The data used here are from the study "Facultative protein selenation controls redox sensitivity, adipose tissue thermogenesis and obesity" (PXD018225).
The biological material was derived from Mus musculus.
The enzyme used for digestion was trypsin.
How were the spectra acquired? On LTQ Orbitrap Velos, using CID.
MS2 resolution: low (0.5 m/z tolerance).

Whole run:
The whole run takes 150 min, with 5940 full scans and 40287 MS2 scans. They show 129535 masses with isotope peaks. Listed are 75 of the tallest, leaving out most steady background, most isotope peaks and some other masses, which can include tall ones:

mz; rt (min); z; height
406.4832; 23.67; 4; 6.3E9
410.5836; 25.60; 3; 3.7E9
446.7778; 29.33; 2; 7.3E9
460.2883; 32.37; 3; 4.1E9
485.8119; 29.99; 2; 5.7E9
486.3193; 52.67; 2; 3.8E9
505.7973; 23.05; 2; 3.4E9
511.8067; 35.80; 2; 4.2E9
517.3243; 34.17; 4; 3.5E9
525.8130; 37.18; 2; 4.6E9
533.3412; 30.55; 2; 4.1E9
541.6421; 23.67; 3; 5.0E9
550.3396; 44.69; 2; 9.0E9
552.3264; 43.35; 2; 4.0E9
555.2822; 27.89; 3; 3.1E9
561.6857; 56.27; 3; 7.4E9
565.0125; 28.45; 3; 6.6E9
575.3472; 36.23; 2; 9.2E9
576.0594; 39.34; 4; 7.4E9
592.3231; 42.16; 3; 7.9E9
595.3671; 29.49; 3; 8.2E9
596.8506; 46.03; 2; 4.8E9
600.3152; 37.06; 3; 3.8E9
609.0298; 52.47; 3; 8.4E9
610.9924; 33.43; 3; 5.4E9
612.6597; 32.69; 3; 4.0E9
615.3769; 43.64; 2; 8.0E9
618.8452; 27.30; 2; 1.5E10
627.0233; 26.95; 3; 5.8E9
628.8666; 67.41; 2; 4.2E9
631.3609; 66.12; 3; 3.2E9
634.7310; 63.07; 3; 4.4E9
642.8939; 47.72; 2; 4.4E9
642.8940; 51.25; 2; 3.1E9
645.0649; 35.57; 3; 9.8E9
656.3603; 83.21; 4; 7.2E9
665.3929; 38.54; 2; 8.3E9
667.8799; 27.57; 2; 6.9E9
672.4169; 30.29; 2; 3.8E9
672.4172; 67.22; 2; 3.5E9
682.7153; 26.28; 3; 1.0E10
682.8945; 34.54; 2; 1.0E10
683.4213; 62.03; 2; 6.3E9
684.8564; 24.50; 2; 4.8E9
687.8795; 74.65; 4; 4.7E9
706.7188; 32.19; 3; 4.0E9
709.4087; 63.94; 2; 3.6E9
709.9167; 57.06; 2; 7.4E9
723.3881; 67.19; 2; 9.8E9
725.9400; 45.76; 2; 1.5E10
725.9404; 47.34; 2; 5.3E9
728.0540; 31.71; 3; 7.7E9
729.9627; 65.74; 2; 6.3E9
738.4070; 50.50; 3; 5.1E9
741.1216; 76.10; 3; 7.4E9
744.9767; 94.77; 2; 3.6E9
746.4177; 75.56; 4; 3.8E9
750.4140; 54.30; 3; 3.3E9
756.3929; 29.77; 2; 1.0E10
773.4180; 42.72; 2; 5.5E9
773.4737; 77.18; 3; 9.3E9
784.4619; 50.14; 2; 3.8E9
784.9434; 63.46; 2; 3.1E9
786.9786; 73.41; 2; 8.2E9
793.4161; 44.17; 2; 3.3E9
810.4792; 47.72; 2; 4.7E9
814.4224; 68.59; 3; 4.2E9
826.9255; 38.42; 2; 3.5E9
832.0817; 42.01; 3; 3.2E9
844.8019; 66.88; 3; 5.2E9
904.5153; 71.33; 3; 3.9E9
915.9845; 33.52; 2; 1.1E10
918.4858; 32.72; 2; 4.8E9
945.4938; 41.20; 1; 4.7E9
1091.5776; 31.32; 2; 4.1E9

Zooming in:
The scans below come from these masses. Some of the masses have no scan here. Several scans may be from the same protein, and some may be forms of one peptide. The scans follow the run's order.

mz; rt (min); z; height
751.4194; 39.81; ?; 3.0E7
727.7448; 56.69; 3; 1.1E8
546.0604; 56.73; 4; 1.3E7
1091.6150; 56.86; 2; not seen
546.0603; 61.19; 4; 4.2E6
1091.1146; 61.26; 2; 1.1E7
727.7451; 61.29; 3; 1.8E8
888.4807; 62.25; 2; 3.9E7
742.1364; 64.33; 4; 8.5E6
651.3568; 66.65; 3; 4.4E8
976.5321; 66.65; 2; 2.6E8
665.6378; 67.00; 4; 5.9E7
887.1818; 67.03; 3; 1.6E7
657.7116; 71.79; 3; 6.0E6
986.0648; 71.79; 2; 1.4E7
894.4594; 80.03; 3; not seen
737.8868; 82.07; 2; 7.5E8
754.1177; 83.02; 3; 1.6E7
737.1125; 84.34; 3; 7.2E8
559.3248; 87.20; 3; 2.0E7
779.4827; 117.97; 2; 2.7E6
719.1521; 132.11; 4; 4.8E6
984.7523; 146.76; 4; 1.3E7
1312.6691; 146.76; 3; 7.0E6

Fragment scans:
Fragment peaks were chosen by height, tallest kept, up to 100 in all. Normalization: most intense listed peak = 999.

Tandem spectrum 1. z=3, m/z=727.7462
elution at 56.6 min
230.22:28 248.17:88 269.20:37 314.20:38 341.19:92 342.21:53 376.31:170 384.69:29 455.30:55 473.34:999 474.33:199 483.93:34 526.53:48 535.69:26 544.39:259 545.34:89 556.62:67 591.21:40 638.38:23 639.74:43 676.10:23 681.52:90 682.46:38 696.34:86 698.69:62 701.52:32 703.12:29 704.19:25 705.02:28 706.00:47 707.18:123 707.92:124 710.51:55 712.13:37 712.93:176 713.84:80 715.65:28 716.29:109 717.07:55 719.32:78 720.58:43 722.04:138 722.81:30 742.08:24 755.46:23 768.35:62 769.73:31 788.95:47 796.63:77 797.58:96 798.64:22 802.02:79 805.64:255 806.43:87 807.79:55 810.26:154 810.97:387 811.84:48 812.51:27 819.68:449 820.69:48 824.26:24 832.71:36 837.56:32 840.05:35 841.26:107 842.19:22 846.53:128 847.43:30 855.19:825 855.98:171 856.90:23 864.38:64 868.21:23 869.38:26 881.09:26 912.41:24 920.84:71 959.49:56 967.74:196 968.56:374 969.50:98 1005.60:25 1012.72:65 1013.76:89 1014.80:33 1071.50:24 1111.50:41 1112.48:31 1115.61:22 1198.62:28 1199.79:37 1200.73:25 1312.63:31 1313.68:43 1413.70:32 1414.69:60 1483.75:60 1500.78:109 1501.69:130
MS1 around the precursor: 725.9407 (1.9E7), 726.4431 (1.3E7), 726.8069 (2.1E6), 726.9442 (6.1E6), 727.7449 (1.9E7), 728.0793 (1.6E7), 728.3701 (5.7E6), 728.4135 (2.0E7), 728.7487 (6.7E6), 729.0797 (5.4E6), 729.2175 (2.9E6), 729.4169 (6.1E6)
Fragment annotation:
y4++ 341.19
y1 376.31
y2-H2O 455.30
y2 473.34
y2 isotope 474.33
y3 544.39
y3 isotope 545.34
y4 681.52
y4 isotope 682.46
prec-H2O+++ 722.04
b4 797.58
b4 isotope 798.64
b12++ 819.68
b13++ 855.19
b8 1198.62
b10 1413.70
b11-NH3 1483.75
b11 1500.78
Interpretation: [+229.1629]-C[+125.0477]ILLSNLSNTSHAPK[+229.1629] (99%)
Protein: Fatty acid synthase (Fasn, P19096)

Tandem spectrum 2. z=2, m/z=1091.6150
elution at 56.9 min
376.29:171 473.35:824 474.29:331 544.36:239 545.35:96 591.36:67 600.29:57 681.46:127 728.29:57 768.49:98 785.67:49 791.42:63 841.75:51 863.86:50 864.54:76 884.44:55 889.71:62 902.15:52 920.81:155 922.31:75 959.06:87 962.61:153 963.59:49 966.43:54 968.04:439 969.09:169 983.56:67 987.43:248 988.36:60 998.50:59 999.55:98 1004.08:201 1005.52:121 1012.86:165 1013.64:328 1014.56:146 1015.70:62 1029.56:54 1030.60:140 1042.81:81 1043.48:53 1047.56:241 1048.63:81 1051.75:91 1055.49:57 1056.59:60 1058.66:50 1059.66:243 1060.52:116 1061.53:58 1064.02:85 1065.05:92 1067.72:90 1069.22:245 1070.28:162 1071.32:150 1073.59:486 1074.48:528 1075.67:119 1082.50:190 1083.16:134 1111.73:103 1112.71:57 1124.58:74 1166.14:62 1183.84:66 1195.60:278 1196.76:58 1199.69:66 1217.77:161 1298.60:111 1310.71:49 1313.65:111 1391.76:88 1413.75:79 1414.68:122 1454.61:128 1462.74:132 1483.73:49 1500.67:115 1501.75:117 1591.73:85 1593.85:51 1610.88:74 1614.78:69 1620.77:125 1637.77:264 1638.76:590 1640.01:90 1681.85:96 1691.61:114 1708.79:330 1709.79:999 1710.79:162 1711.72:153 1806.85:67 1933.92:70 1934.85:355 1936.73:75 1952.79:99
Fragment annotation:
y1 376.29
y2 473.35
y2 isotope 474.29
y3 544.36
y3 isotope 545.35
y4 681.46
y5 768.49
b5 884.44
y7-NH3 966.43
y7 983.56
b6 998.50
b7 1111.73
b7 isotope 1112.71
b10 1413.75
b11-NH3 1483.73
b11 1500.67
b11 isotope 1501.75
y13-NH3 1593.85
y13 1610.88
b12-NH3 1620.77
b12 1637.77
b13 1708.79
Interpretation: [+229.1629]-C[+125.0477]ILLSNLSNTSHAPK[+229.1629] as its M+1 isotope (95%) or [+229.1629]-C[+125.0477]ILLSN[+0.9840]LSNTSHAPK[+229.1629] (5%)
The extra dalton could be deamidation or an isotope peak.
Protein: Fatty acid synthase (Fasn, P19096)

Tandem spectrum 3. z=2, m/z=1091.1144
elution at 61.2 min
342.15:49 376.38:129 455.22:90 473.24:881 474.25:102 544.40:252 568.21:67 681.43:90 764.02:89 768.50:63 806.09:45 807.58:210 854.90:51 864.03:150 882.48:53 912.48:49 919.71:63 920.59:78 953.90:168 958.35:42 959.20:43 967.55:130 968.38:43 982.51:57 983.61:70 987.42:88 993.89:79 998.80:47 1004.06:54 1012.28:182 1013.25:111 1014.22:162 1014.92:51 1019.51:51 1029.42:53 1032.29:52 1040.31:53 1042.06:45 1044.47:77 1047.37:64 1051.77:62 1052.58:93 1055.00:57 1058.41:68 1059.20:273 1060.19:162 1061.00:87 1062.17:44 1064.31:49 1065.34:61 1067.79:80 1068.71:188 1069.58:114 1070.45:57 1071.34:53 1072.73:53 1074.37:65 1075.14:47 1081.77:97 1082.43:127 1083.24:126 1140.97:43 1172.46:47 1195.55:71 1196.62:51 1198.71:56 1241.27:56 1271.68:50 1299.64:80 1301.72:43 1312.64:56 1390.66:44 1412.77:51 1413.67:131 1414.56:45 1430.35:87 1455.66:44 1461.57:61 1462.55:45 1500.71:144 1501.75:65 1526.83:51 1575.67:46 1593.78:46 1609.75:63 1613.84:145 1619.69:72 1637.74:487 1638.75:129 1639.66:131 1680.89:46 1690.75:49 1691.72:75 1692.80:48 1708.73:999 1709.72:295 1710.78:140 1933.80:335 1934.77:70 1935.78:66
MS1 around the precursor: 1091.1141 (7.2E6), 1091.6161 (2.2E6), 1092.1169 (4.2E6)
The same neutral mass as scan 1, in a different charge state, but 5 min later. Recurring here: that scan's b8, b10, b11, y2, y3 and y4.
Fragment annotation:
y2-H2O 455.22
y2 473.24
y2 isotope 474.25
y3 544.40
y4 681.43
y5 768.50
y7 983.61
y8-H2O 1052.58
b8 1198.71
b9 1312.64
b10 1413.67
b10 isotope 1414.56
b11 1500.71
b11 isotope 1501.75
y13-NH3 1593.78
a12 1609.75
b12-H2O 1619.69
b12 1637.74
b12 isotope 1638.75
a13 1680.89
b13-H2O 1690.75
b13-NH3 1691.72
b13-NH3 isotope 1692.80
b13 1708.73
b13 isotope 1709.72
Interpretation: [+229.1629]-C[+125.0477]ILLSNLSNTSHAPK[+229.1629] (99%)
Protein: Fatty acid synthase (Fasn, P19096)

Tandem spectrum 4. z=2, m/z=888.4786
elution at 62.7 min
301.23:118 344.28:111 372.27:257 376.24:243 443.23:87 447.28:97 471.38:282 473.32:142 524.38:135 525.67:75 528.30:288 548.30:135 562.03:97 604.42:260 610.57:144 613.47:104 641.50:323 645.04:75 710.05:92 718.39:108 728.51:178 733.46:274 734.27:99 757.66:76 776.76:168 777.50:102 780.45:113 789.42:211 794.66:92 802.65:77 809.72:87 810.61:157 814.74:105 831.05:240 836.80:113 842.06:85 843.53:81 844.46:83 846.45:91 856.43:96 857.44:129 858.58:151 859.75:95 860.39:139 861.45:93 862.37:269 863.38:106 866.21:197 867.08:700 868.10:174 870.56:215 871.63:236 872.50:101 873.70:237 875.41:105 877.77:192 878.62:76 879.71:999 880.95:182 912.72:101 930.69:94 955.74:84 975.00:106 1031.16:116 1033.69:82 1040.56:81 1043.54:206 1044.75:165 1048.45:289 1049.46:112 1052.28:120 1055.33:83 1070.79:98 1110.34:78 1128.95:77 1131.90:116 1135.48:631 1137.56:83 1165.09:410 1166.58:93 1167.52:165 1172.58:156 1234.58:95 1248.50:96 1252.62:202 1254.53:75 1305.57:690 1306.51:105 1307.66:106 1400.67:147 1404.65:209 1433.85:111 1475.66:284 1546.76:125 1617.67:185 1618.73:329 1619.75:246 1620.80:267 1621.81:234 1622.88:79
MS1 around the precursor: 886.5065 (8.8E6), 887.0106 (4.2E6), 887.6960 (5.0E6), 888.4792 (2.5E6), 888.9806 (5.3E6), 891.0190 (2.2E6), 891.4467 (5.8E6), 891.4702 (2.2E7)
Fragment annotation:
b1 301.23
a2 344.28
b2 372.27
y1 376.24
a3 443.23
b3 471.38
b4 528.30
y2 604.42
b5 641.50
b6 728.51
y3 733.46
y3 isotope 734.27
y4 862.37
y4 isotope 863.38
prec-H2O++ 879.71
b8 1043.54
y5 1048.45
y5 isotope 1049.46
y6 1135.48
b9 1172.58
y7 1248.50
y8 1305.57
y8 isotope 1306.51
b10 1400.67
y9 1404.65
y10 1475.66
Interpretation: [+229.1629]-AAVGLSWEEC[+125.0477]K[+229.1629] (99%)
Protein: Fatty acid synthase (Fasn, P19096)

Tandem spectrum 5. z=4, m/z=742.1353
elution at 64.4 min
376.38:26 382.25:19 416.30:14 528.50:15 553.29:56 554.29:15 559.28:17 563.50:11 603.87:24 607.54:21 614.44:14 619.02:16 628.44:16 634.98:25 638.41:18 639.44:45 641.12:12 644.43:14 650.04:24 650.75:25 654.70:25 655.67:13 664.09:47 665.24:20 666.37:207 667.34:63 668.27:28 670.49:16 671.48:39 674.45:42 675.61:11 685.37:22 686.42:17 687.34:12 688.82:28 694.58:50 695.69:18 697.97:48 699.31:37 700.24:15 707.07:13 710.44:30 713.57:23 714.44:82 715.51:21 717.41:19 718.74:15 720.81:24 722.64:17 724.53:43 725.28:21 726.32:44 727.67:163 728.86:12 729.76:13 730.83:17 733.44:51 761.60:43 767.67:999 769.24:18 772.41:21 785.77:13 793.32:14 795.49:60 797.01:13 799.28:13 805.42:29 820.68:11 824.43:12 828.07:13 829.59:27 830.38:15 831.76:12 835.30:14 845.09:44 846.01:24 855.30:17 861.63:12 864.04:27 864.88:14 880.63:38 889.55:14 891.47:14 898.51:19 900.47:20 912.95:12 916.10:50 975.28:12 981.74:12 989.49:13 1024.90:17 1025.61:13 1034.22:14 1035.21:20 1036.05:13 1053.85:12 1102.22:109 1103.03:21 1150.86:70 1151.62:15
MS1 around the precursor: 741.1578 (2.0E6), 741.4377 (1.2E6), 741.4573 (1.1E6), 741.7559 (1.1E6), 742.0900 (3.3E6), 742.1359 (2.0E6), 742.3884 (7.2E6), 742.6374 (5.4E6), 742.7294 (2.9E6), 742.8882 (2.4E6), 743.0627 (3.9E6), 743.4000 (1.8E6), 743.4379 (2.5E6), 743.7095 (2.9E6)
Fragment annotation:
b3 553.29
b3 isotope 554.29
b11++ 639.44
b4 666.37
b4 isotope 667.34
b12++ 688.82
y18+++ 767.67
y12++ 880.63
y13++ 916.10
y17++ 1102.22
Interpretation: [+229.1629]-DAHLPPGSMAAVGLSWEEC[+125.0477]K[+229.1629]QR (99%)
Protein: Fatty acid synthase (Fasn, P19096)

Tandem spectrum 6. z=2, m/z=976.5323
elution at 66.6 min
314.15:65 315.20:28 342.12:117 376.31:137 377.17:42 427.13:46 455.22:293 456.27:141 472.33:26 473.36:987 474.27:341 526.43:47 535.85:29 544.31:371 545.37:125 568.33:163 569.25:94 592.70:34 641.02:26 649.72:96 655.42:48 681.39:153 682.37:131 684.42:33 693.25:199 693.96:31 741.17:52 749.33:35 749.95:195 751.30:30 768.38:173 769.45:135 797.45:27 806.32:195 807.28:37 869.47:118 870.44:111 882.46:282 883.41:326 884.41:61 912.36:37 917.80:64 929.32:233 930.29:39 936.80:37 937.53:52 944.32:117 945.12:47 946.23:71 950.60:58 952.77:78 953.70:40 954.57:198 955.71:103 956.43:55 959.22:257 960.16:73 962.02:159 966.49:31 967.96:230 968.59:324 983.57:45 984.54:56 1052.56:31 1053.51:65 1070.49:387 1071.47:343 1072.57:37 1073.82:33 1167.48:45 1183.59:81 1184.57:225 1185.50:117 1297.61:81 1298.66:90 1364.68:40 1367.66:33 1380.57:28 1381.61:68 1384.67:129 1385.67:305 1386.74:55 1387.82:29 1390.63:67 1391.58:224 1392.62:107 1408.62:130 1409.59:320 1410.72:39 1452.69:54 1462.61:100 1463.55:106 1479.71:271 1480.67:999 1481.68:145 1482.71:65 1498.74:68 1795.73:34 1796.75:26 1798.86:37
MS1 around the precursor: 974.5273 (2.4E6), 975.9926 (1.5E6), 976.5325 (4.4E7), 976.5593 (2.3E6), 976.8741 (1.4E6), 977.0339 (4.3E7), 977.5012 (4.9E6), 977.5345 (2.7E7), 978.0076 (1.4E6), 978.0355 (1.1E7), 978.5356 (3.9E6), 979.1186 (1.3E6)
Compared with scan 3, the neutral mass is about 229.16 Da lighter. Shared peaks include that scan's y2, y3, y4, y5 and y7. Shifted by that mass: that scan's b10 to 1184.57, b12 to 1408.62, b13 to 1479.71.
Fragment annotation:
a2 314.15
b2 342.12
y1 376.31
y1 isotope 377.17
a3 427.13
b3 455.22
y2 473.36
y2 isotope 474.27
y3-H2O 526.43
y8++ 535.85
y3 544.31
y3 isotope 545.37
b4 568.33
b5 655.42
y4 681.39
y12++ 749.33
b6-H2O 751.30
y5 768.38
y6 869.47
b7 882.46
y7-NH3 966.49
y7 983.57
y8-H2O 1052.56
y8-NH3 1053.51
y8 1070.49
b10-NH3 1167.48
y9 1183.59
b10 1184.57
b10 isotope 1185.50
y10 1297.61
y11-NH3 1367.66
y11 1384.67
b12-H2O 1390.63
b12-NH3 1391.58
b12-NH3 isotope 1392.62
b12 1408.62
b13-NH3 1462.61
b13-NH3 isotope 1463.55
b13 1479.71
Interpretation: C[+125.0477]ILLSNLSNTSHAPK[+229.1629] (99%)
Protein: Fatty acid synthase (Fasn, P19096)

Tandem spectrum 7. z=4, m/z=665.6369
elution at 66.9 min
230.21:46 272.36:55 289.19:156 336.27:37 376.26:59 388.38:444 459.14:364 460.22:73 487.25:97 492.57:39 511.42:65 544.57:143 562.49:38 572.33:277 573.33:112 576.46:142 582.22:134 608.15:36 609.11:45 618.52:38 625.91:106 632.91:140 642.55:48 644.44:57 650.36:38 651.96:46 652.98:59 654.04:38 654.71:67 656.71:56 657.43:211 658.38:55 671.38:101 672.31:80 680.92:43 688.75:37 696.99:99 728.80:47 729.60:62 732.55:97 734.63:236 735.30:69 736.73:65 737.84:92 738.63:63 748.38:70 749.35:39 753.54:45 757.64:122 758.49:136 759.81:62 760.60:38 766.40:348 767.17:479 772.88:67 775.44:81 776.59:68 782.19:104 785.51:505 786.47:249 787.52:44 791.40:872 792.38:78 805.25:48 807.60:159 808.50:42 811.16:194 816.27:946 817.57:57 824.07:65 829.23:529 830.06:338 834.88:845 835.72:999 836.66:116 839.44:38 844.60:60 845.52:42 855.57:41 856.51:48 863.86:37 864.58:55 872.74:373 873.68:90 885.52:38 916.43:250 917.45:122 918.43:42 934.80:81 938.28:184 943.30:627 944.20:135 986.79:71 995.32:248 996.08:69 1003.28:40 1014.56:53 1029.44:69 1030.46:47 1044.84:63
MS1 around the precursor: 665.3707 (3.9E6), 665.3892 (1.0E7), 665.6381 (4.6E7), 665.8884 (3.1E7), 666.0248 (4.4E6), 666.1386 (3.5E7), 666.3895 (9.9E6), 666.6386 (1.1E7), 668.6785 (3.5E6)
Fragment annotation:
y2 289.19
y4++ 388.38
b2 459.14
b2 isotope 460.22
b3 572.33
b3 isotope 573.33
y11+++ 582.22
y12+++ 625.91
b4 671.38
y14+++ 696.99
y15+++ 734.63
y8++ 737.84
y4-NH3 758.49
y9++ 766.40
y4 775.44
b5 785.51
b5 isotope 786.47
b15+++ 791.40
y10++ 816.27
b11++ 829.23
y11++ 872.74
b6 916.43
b6 isotope 917.45
y12++ 938.28
b13++ 943.30
y13++ 995.32
b7 1029.44
b7 isotope 1030.46
Interpretation: [+229.1629]-NDIVNMLVGNK[+229.1629]IDK[+229.1629]ENR (99%)
Protein: Ras-related protein Rab-18 (Rab18, P35293)

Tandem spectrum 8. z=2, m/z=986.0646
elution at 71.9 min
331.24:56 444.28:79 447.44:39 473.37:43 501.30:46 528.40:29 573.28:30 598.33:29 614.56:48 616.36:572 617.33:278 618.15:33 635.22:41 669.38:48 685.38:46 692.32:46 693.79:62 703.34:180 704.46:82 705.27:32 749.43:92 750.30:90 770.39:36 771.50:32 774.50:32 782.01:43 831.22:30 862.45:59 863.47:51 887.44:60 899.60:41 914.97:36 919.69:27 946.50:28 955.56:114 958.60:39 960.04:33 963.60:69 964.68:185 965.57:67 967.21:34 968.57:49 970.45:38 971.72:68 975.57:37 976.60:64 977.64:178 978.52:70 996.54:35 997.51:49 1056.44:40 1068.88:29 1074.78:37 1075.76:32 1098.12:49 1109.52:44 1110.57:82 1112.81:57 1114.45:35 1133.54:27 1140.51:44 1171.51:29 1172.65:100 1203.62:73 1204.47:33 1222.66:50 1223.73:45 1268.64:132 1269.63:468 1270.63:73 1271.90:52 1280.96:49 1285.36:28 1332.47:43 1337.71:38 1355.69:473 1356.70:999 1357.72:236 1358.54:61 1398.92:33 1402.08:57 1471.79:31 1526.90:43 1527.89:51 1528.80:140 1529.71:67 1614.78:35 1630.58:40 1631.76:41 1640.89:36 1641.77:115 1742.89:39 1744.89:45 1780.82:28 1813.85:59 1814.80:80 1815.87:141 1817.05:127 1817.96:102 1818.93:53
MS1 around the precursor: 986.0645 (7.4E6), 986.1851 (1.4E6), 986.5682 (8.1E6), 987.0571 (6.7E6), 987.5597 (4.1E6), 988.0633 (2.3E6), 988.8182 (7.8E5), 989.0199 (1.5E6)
Fragment annotation:
b1 331.24
b2 444.28
a3 473.37
b3 501.30
b4-H2O 598.33
b4 616.36
b5-H2O 685.38
y6 692.32
b5 703.34
b5 isotope 704.46
y7 749.43
y8 862.45
y9-NH3 958.60
a8 968.57
y9 975.57
b8 996.54
b9 1109.52
b10 1222.66
b10 isotope 1223.73
y12 1268.64
y13-H2O 1337.71
y13 1355.69
y15 1527.89
y16 1640.89
Interpretation: [+229.1629]-TIGDSPPVLLGGPVYTR (99%)
Protein: FERM, ARHGEF and pleckstrin domain-containing protein 2 (Farp2, Q91VS8)

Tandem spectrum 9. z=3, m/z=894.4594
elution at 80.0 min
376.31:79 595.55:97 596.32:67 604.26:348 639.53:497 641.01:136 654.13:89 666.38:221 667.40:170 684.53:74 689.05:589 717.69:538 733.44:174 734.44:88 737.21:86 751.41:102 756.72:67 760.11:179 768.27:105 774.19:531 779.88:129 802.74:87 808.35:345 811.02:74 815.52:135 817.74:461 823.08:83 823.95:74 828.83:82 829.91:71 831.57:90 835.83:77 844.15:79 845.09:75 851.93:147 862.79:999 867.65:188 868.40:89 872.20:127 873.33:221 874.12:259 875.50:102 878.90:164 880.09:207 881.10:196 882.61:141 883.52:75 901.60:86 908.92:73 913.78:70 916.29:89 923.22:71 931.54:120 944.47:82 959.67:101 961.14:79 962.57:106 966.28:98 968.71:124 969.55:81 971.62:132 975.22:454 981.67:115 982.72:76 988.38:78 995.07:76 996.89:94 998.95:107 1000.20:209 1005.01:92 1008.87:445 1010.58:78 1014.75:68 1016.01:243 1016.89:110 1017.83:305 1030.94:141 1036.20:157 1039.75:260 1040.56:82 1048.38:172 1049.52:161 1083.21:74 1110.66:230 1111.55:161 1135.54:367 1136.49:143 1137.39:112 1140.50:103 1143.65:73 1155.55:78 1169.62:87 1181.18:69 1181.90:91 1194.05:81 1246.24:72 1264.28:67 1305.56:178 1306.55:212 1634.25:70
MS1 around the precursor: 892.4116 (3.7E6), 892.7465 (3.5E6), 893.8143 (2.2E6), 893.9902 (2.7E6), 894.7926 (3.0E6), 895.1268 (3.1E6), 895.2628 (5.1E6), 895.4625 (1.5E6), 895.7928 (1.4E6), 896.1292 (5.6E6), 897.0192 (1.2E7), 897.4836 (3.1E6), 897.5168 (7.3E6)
Compared with scan 5, this peptide measures about 284.16 Da lighter. Recurring here: that scan's b4, b11++ and b12++.
Fragment annotation:
y1 376.31
y2 604.26
b11++ 639.53
b4 666.38
b12++ 689.05
b13++ 717.69
y3 733.44
y3 isotope 734.44
b14++ or y11++ 774.19
b15-H2O++ 808.35
b15++ 817.74
b16-H2O++ 901.60
b17++ 975.22
y16++ 1008.87
b18++ 1039.75
y5 1048.38
y6 or b9 1135.54
y8 1305.56
Interpretation: [+229.1629]-DAHLPPGSMAAVGLSWEEC[+125.0477]K[+229.1629] (99%)
Protein: Fatty acid synthase (Fasn, P19096)

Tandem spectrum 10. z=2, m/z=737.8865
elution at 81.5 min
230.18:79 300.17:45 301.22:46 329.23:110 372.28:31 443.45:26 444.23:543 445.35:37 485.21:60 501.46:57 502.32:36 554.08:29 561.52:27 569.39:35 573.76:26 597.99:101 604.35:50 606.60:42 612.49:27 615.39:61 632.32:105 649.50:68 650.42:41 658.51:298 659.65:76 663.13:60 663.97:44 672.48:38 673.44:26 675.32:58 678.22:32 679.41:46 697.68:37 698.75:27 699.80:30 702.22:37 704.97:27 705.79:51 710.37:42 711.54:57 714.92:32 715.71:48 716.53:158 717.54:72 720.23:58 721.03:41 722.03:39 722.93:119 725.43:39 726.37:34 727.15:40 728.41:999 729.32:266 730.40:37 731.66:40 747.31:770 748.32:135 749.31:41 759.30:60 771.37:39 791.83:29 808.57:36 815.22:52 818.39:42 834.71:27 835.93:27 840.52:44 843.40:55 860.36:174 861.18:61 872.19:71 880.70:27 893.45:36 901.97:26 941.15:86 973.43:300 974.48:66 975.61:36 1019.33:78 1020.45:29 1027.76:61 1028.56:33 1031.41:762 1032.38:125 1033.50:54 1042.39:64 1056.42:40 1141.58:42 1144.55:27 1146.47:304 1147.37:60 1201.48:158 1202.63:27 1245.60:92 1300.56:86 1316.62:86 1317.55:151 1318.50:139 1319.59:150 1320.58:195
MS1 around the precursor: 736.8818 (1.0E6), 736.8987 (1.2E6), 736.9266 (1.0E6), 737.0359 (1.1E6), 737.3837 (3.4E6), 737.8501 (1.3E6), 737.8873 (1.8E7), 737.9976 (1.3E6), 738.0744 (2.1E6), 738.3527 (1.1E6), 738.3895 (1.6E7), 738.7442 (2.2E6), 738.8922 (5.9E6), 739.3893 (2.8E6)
Fragment annotation:
a1 301.22
b1 329.23
b2 444.23
b2 isotope 445.35
y3-NH3 485.21
a4 604.35
b4 632.32
y5-H2O 710.37
y5 728.41
b5 747.31
b5 isotope 748.32
y6 843.40
b6 860.36
b6 isotope 861.18
b7 973.43
y8 1031.41
y8 isotope 1032.38
y9 1146.47
y9 isotope 1147.37
b8 1201.48
b8 isotope 1202.63
b9 1300.56
Interpretation: [+229.1629]-VDGMDILC[+125.0477]VR (99%)
Protein: Pyruvate dehydrogenase E1 component subunit alpha, somatic form, mitochondrial (Pdha1, P35486)

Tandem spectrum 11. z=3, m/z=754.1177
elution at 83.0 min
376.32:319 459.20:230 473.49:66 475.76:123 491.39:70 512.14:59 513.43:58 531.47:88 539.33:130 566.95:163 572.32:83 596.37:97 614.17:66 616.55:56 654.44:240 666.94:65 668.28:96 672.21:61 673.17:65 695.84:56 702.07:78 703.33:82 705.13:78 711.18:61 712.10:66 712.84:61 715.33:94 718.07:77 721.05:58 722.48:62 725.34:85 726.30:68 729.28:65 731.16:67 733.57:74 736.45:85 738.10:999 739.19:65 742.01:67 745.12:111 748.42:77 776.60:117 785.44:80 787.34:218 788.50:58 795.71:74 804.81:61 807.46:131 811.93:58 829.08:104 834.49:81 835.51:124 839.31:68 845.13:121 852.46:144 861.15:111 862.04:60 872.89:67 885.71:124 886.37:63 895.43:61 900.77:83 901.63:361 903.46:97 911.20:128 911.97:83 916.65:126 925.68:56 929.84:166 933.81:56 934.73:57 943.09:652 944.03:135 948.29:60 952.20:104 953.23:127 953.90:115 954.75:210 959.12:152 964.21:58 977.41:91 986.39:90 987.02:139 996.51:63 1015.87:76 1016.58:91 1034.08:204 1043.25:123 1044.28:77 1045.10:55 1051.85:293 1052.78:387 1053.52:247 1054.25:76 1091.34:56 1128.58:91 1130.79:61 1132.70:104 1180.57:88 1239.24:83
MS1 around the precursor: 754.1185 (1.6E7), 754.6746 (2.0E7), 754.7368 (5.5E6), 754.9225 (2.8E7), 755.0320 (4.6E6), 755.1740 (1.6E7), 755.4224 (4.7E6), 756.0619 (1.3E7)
Compared with scan 7, this peptide measures about 399.19 Da lighter. Recurring here: scan 7's b2, b3, b5, b6, b11++ and b13++. Shifted by that mass, divided by the ion's charge: scan 7's y4 to 376.32 (y1 here), y9++ to 566.95 (y6++ here), y10++ to 616.55 (y7++ here), y11++ to 673.17 (y8++ here), y13++ to 795.71 (y10++ here).
Fragment annotation:
y1 376.32
b2 459.20
y2 491.39
y6++ 566.95
b3 572.32
y7++ 616.55
b4-NH3 654.44
y8++ 673.17
y9++ 738.10
b5 785.44
y10++ 795.71
b11++ 829.08
y11++ 845.13
b12++ 885.71
y12++ 901.63
b6 916.65
b13++ 943.09
y13++ 959.12
b8 1128.58
y6 1132.70
Interpretation: [+229.1629]-NDIVNMLVGNK[+229.1629]IDK[+229.1629] (99%)
Protein: Ras-related protein Rab-18 (Rab18, P35293)

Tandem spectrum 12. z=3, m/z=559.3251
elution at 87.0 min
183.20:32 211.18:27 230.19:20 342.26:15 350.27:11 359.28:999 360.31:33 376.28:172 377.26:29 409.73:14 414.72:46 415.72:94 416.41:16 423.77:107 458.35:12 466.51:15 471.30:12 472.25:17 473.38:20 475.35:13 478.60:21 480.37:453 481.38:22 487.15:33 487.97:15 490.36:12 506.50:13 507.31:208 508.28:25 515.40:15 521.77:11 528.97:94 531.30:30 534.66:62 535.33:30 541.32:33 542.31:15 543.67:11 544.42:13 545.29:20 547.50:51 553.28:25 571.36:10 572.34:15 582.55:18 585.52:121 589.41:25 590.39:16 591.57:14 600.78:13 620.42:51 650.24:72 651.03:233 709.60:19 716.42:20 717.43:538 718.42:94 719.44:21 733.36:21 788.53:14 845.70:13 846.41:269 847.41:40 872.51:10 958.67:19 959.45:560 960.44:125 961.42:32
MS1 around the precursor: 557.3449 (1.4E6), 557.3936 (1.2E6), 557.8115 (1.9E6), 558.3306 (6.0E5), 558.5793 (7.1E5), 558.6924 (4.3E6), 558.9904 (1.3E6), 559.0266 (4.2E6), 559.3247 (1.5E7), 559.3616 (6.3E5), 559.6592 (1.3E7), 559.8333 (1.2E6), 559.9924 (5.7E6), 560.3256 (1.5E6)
Fragment annotation:
y4++ or y1-NH3 359.28
y1 376.28
y1 isotope 377.26
b5-H2O++ 414.72
y5++ 415.72
b5++ 423.77
b6++ 480.37
y2 507.31
y2 isotope 508.28
b7++ 528.97
b8++ 585.52
y3 620.42
b9++ 651.03
y4 717.43
y4 isotope 718.42
b4 733.36
b5 846.41
b5 isotope 847.41
b6 959.45
b6 isotope 960.44
Interpretation: [+229.1629]-SSC[+125.0477]TIIPLMK[+229.1629] (99%)
Protein: Fatty acid synthase (Fasn, P19096)

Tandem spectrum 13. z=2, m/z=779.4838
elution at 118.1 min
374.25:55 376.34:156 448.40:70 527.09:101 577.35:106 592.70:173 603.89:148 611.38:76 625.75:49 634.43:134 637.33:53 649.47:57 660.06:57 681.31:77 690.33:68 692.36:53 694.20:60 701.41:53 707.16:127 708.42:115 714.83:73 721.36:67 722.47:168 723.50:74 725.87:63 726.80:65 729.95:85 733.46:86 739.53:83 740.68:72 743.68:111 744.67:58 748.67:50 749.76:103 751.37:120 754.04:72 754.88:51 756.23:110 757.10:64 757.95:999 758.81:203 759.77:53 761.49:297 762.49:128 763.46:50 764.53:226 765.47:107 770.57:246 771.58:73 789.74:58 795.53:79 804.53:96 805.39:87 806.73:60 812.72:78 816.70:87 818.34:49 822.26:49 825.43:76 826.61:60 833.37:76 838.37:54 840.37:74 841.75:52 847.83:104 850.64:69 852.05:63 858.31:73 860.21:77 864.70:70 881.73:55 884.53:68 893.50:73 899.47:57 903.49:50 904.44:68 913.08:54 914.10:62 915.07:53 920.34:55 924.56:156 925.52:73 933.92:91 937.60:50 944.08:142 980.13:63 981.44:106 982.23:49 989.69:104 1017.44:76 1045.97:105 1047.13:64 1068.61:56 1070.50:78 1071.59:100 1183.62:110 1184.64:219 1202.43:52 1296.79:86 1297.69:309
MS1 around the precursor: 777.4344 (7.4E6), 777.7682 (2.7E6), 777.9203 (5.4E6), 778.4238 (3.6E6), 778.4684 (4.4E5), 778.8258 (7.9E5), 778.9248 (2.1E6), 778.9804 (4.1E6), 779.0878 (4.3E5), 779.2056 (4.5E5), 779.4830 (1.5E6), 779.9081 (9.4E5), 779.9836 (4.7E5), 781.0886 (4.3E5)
Fragment annotation:
y3 or b3 603.89
Interpretation: [+229.1629]-FILGAHSINK[+229.1629] (35%)
Protein: Granzyme A (Gzma, P11032), if the peptide is right

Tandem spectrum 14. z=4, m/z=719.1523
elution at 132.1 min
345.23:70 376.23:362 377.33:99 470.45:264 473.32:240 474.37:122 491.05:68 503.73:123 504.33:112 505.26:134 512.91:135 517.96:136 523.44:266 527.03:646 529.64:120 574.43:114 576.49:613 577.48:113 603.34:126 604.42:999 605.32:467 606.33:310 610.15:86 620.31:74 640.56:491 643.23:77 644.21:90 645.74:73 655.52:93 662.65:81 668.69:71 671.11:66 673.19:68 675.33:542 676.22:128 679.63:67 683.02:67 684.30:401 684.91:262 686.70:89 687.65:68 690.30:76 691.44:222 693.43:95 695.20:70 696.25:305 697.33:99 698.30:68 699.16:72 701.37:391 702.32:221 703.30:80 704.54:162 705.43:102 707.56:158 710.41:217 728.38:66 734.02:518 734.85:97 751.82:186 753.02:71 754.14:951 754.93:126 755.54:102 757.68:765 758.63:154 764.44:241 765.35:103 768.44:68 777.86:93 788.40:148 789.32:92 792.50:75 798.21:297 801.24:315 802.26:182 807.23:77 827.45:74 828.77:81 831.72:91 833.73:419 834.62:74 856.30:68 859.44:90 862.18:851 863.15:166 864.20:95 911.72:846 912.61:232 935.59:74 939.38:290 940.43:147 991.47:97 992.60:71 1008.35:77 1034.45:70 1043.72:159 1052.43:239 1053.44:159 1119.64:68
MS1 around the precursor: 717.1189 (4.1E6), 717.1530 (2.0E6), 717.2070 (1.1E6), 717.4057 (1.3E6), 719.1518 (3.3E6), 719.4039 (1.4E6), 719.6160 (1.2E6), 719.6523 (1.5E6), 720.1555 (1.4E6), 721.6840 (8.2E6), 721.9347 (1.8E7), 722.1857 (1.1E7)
Fragment annotation:
y1 376.23
y1 isotope 377.33
b2-H2O 473.32
b2 491.05
y2 604.42
y2 isotope 605.32
y3 675.33
y3 isotope 676.22
b12++ 704.54
y12++ 734.02
b13++ 754.14
b5 768.44
y4 788.40
y4 isotope 789.32
y13++ 798.21
y14++ 833.73
y5 859.44
y15++ 862.18
y16++ 911.72
b7 939.38
b7 isotope 940.43
b20++ 1043.72
b8 1052.43
b8 isotope 1053.44
Interpretation: [+229.1629]-NFYGGNGIVGAQVPLGAGIALAC[+125.0477]K[+229.1629] (99%)
Protein: Pyruvate dehydrogenase E1 component subunit alpha, somatic form, mitochondrial (Pdha1, P35486)

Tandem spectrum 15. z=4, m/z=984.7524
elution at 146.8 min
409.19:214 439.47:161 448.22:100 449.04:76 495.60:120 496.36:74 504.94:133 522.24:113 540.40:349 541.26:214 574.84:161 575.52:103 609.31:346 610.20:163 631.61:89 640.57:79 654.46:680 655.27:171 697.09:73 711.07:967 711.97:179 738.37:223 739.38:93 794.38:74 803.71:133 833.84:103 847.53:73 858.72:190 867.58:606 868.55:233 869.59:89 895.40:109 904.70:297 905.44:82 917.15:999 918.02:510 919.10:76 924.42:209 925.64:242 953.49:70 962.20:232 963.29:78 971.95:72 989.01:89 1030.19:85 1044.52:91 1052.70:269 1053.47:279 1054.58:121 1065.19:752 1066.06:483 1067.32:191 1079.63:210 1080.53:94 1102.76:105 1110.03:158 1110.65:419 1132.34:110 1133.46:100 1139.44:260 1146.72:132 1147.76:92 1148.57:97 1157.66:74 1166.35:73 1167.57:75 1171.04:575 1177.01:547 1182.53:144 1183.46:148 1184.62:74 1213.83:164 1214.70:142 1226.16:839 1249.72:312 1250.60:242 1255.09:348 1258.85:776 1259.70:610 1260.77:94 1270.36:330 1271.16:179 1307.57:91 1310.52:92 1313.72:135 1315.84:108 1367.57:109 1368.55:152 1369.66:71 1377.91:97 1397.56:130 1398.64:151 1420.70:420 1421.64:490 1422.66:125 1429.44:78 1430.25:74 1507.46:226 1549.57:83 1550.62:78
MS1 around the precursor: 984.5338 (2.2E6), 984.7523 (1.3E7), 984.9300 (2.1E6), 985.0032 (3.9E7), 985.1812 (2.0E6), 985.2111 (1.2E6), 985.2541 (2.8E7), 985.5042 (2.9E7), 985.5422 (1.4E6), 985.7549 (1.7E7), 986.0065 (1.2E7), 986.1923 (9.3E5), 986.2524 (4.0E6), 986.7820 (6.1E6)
Fragment annotation:
y3 409.19
b7++ 448.22
b8++ 504.94
y4 522.24
b9++ 540.40
y5 609.31
y5 isotope 610.20
b10++ 654.46
b11++ 711.07
y6 738.37
y6 isotope 739.38
b6 794.38
b14++ 867.58
b7 895.40
y15++ 904.70
b15++ 917.15
y7 924.42
b16-H2O++ 971.95
y18++ 1052.70
y8 1053.47
y8 isotope 1054.58
b18++ 1065.19
b9 1079.63
b9 isotope 1080.53
y9 1182.53
b21++ 1213.83
y22++ 1258.85
b22++ 1270.36
b10 1307.57
y10 1310.52
b23++ 1313.72
b24++ 1377.91
y11 1397.56
b11 1420.70
y24++ 1429.44
Interpretation: [+229.1629]-GHALGETLAC[+125.0477]LPSEVQPAPSLLSQEEWESLFSR (99%)
Protein: Fatty acid synthase (Fasn, P19096)

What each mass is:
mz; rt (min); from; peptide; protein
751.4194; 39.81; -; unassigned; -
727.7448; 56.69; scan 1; [+229.1629]-C[+125.0477]ILLSNLSNTSHAPK[+229.1629]; Fasn
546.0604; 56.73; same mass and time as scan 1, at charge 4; [+229.1629]-C[+125.0477]ILLSNLSNTSHAPK[+229.1629]; Fasn
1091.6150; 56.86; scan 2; [+229.1629]-C[+125.0477]ILLSNLSNTSHAPK[+229.1629] as its M+1 isotope; Fasn
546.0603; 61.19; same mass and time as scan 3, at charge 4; [+229.1629]-C[+125.0477]ILLSNLSNTSHAPK[+229.1629]; Fasn
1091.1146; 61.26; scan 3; [+229.1629]-C[+125.0477]ILLSNLSNTSHAPK[+229.1629]; Fasn
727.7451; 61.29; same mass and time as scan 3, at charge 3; [+229.1629]-C[+125.0477]ILLSNLSNTSHAPK[+229.1629]; Fasn
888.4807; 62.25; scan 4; [+229.1629]-AAVGLSWEEC[+125.0477]K[+229.1629]; Fasn
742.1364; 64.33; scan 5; [+229.1629]-DAHLPPGSMAAVGLSWEEC[+125.0477]K[+229.1629]QR; Fasn
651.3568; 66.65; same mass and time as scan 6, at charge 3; C[+125.0477]ILLSNLSNTSHAPK[+229.1629]; Fasn
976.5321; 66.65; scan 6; C[+125.0477]ILLSNLSNTSHAPK[+229.1629]; Fasn
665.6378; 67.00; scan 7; [+229.1629]-NDIVNMLVGNK[+229.1629]IDK[+229.1629]ENR; Rab18
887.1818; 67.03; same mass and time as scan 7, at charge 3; [+229.1629]-NDIVNMLVGNK[+229.1629]IDK[+229.1629]ENR; Rab18
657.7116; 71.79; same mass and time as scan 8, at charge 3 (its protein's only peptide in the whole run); [+229.1629]-TIGDSPPVLLGGPVYTR; Farp2 (rests on one peptide)
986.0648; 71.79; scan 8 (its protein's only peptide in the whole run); [+229.1629]-TIGDSPPVLLGGPVYTR; Farp2 (rests on one peptide)
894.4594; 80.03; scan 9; [+229.1629]-DAHLPPGSMAAVGLSWEEC[+125.0477]K[+229.1629]; Fasn
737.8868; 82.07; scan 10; [+229.1629]-VDGMDILC[+125.0477]VR; Pdha1
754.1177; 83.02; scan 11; [+229.1629]-NDIVNMLVGNK[+229.1629]IDK[+229.1629]; Rab18
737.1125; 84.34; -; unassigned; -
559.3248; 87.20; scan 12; [+229.1629]-SSC[+125.0477]TIIPLMK[+229.1629]; Fasn
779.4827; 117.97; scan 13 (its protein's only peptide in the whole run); [+229.1629]-FILGAHSINK[+229.1629] (only a guess); Gzma, if the peptide is right (rests on one peptide)
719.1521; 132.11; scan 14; [+229.1629]-NFYGGNGIVGAQVPLGAGIALAC[+125.0477]K[+229.1629]; Pdha1
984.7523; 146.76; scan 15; [+229.1629]-GHALGETLAC[+125.0477]LPSEVQPAPSLLSQEEWESLFSR; Fasn
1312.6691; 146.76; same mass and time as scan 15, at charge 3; [+229.1629]-GHALGETLAC[+125.0477]LPSEVQPAPSLLSQEEWESLFSR; Fasn

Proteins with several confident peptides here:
- Scans 1, 2, 3, 4, 5, 6, 9, 12 and 15: 6 peptides of Fatty acid synthase (Fasn, P19096). These scans cover residues 612-633, 777-786, 1345-1377 and 1464-1478 of its 2504 residues.
- Scans 7 and 11: 2 peptides of Ras-related protein Rab-18 (Rab18, P35293). These scans cover residues 113-129 of its 206 residues.
- Scans 10 and 14: 2 peptides of Pyruvate dehydrogenase E1 component subunit alpha, somatic form, mitochondrial (Pdha1, P35486). These scans cover residues 159-182 and 254-263 of its 390 residues.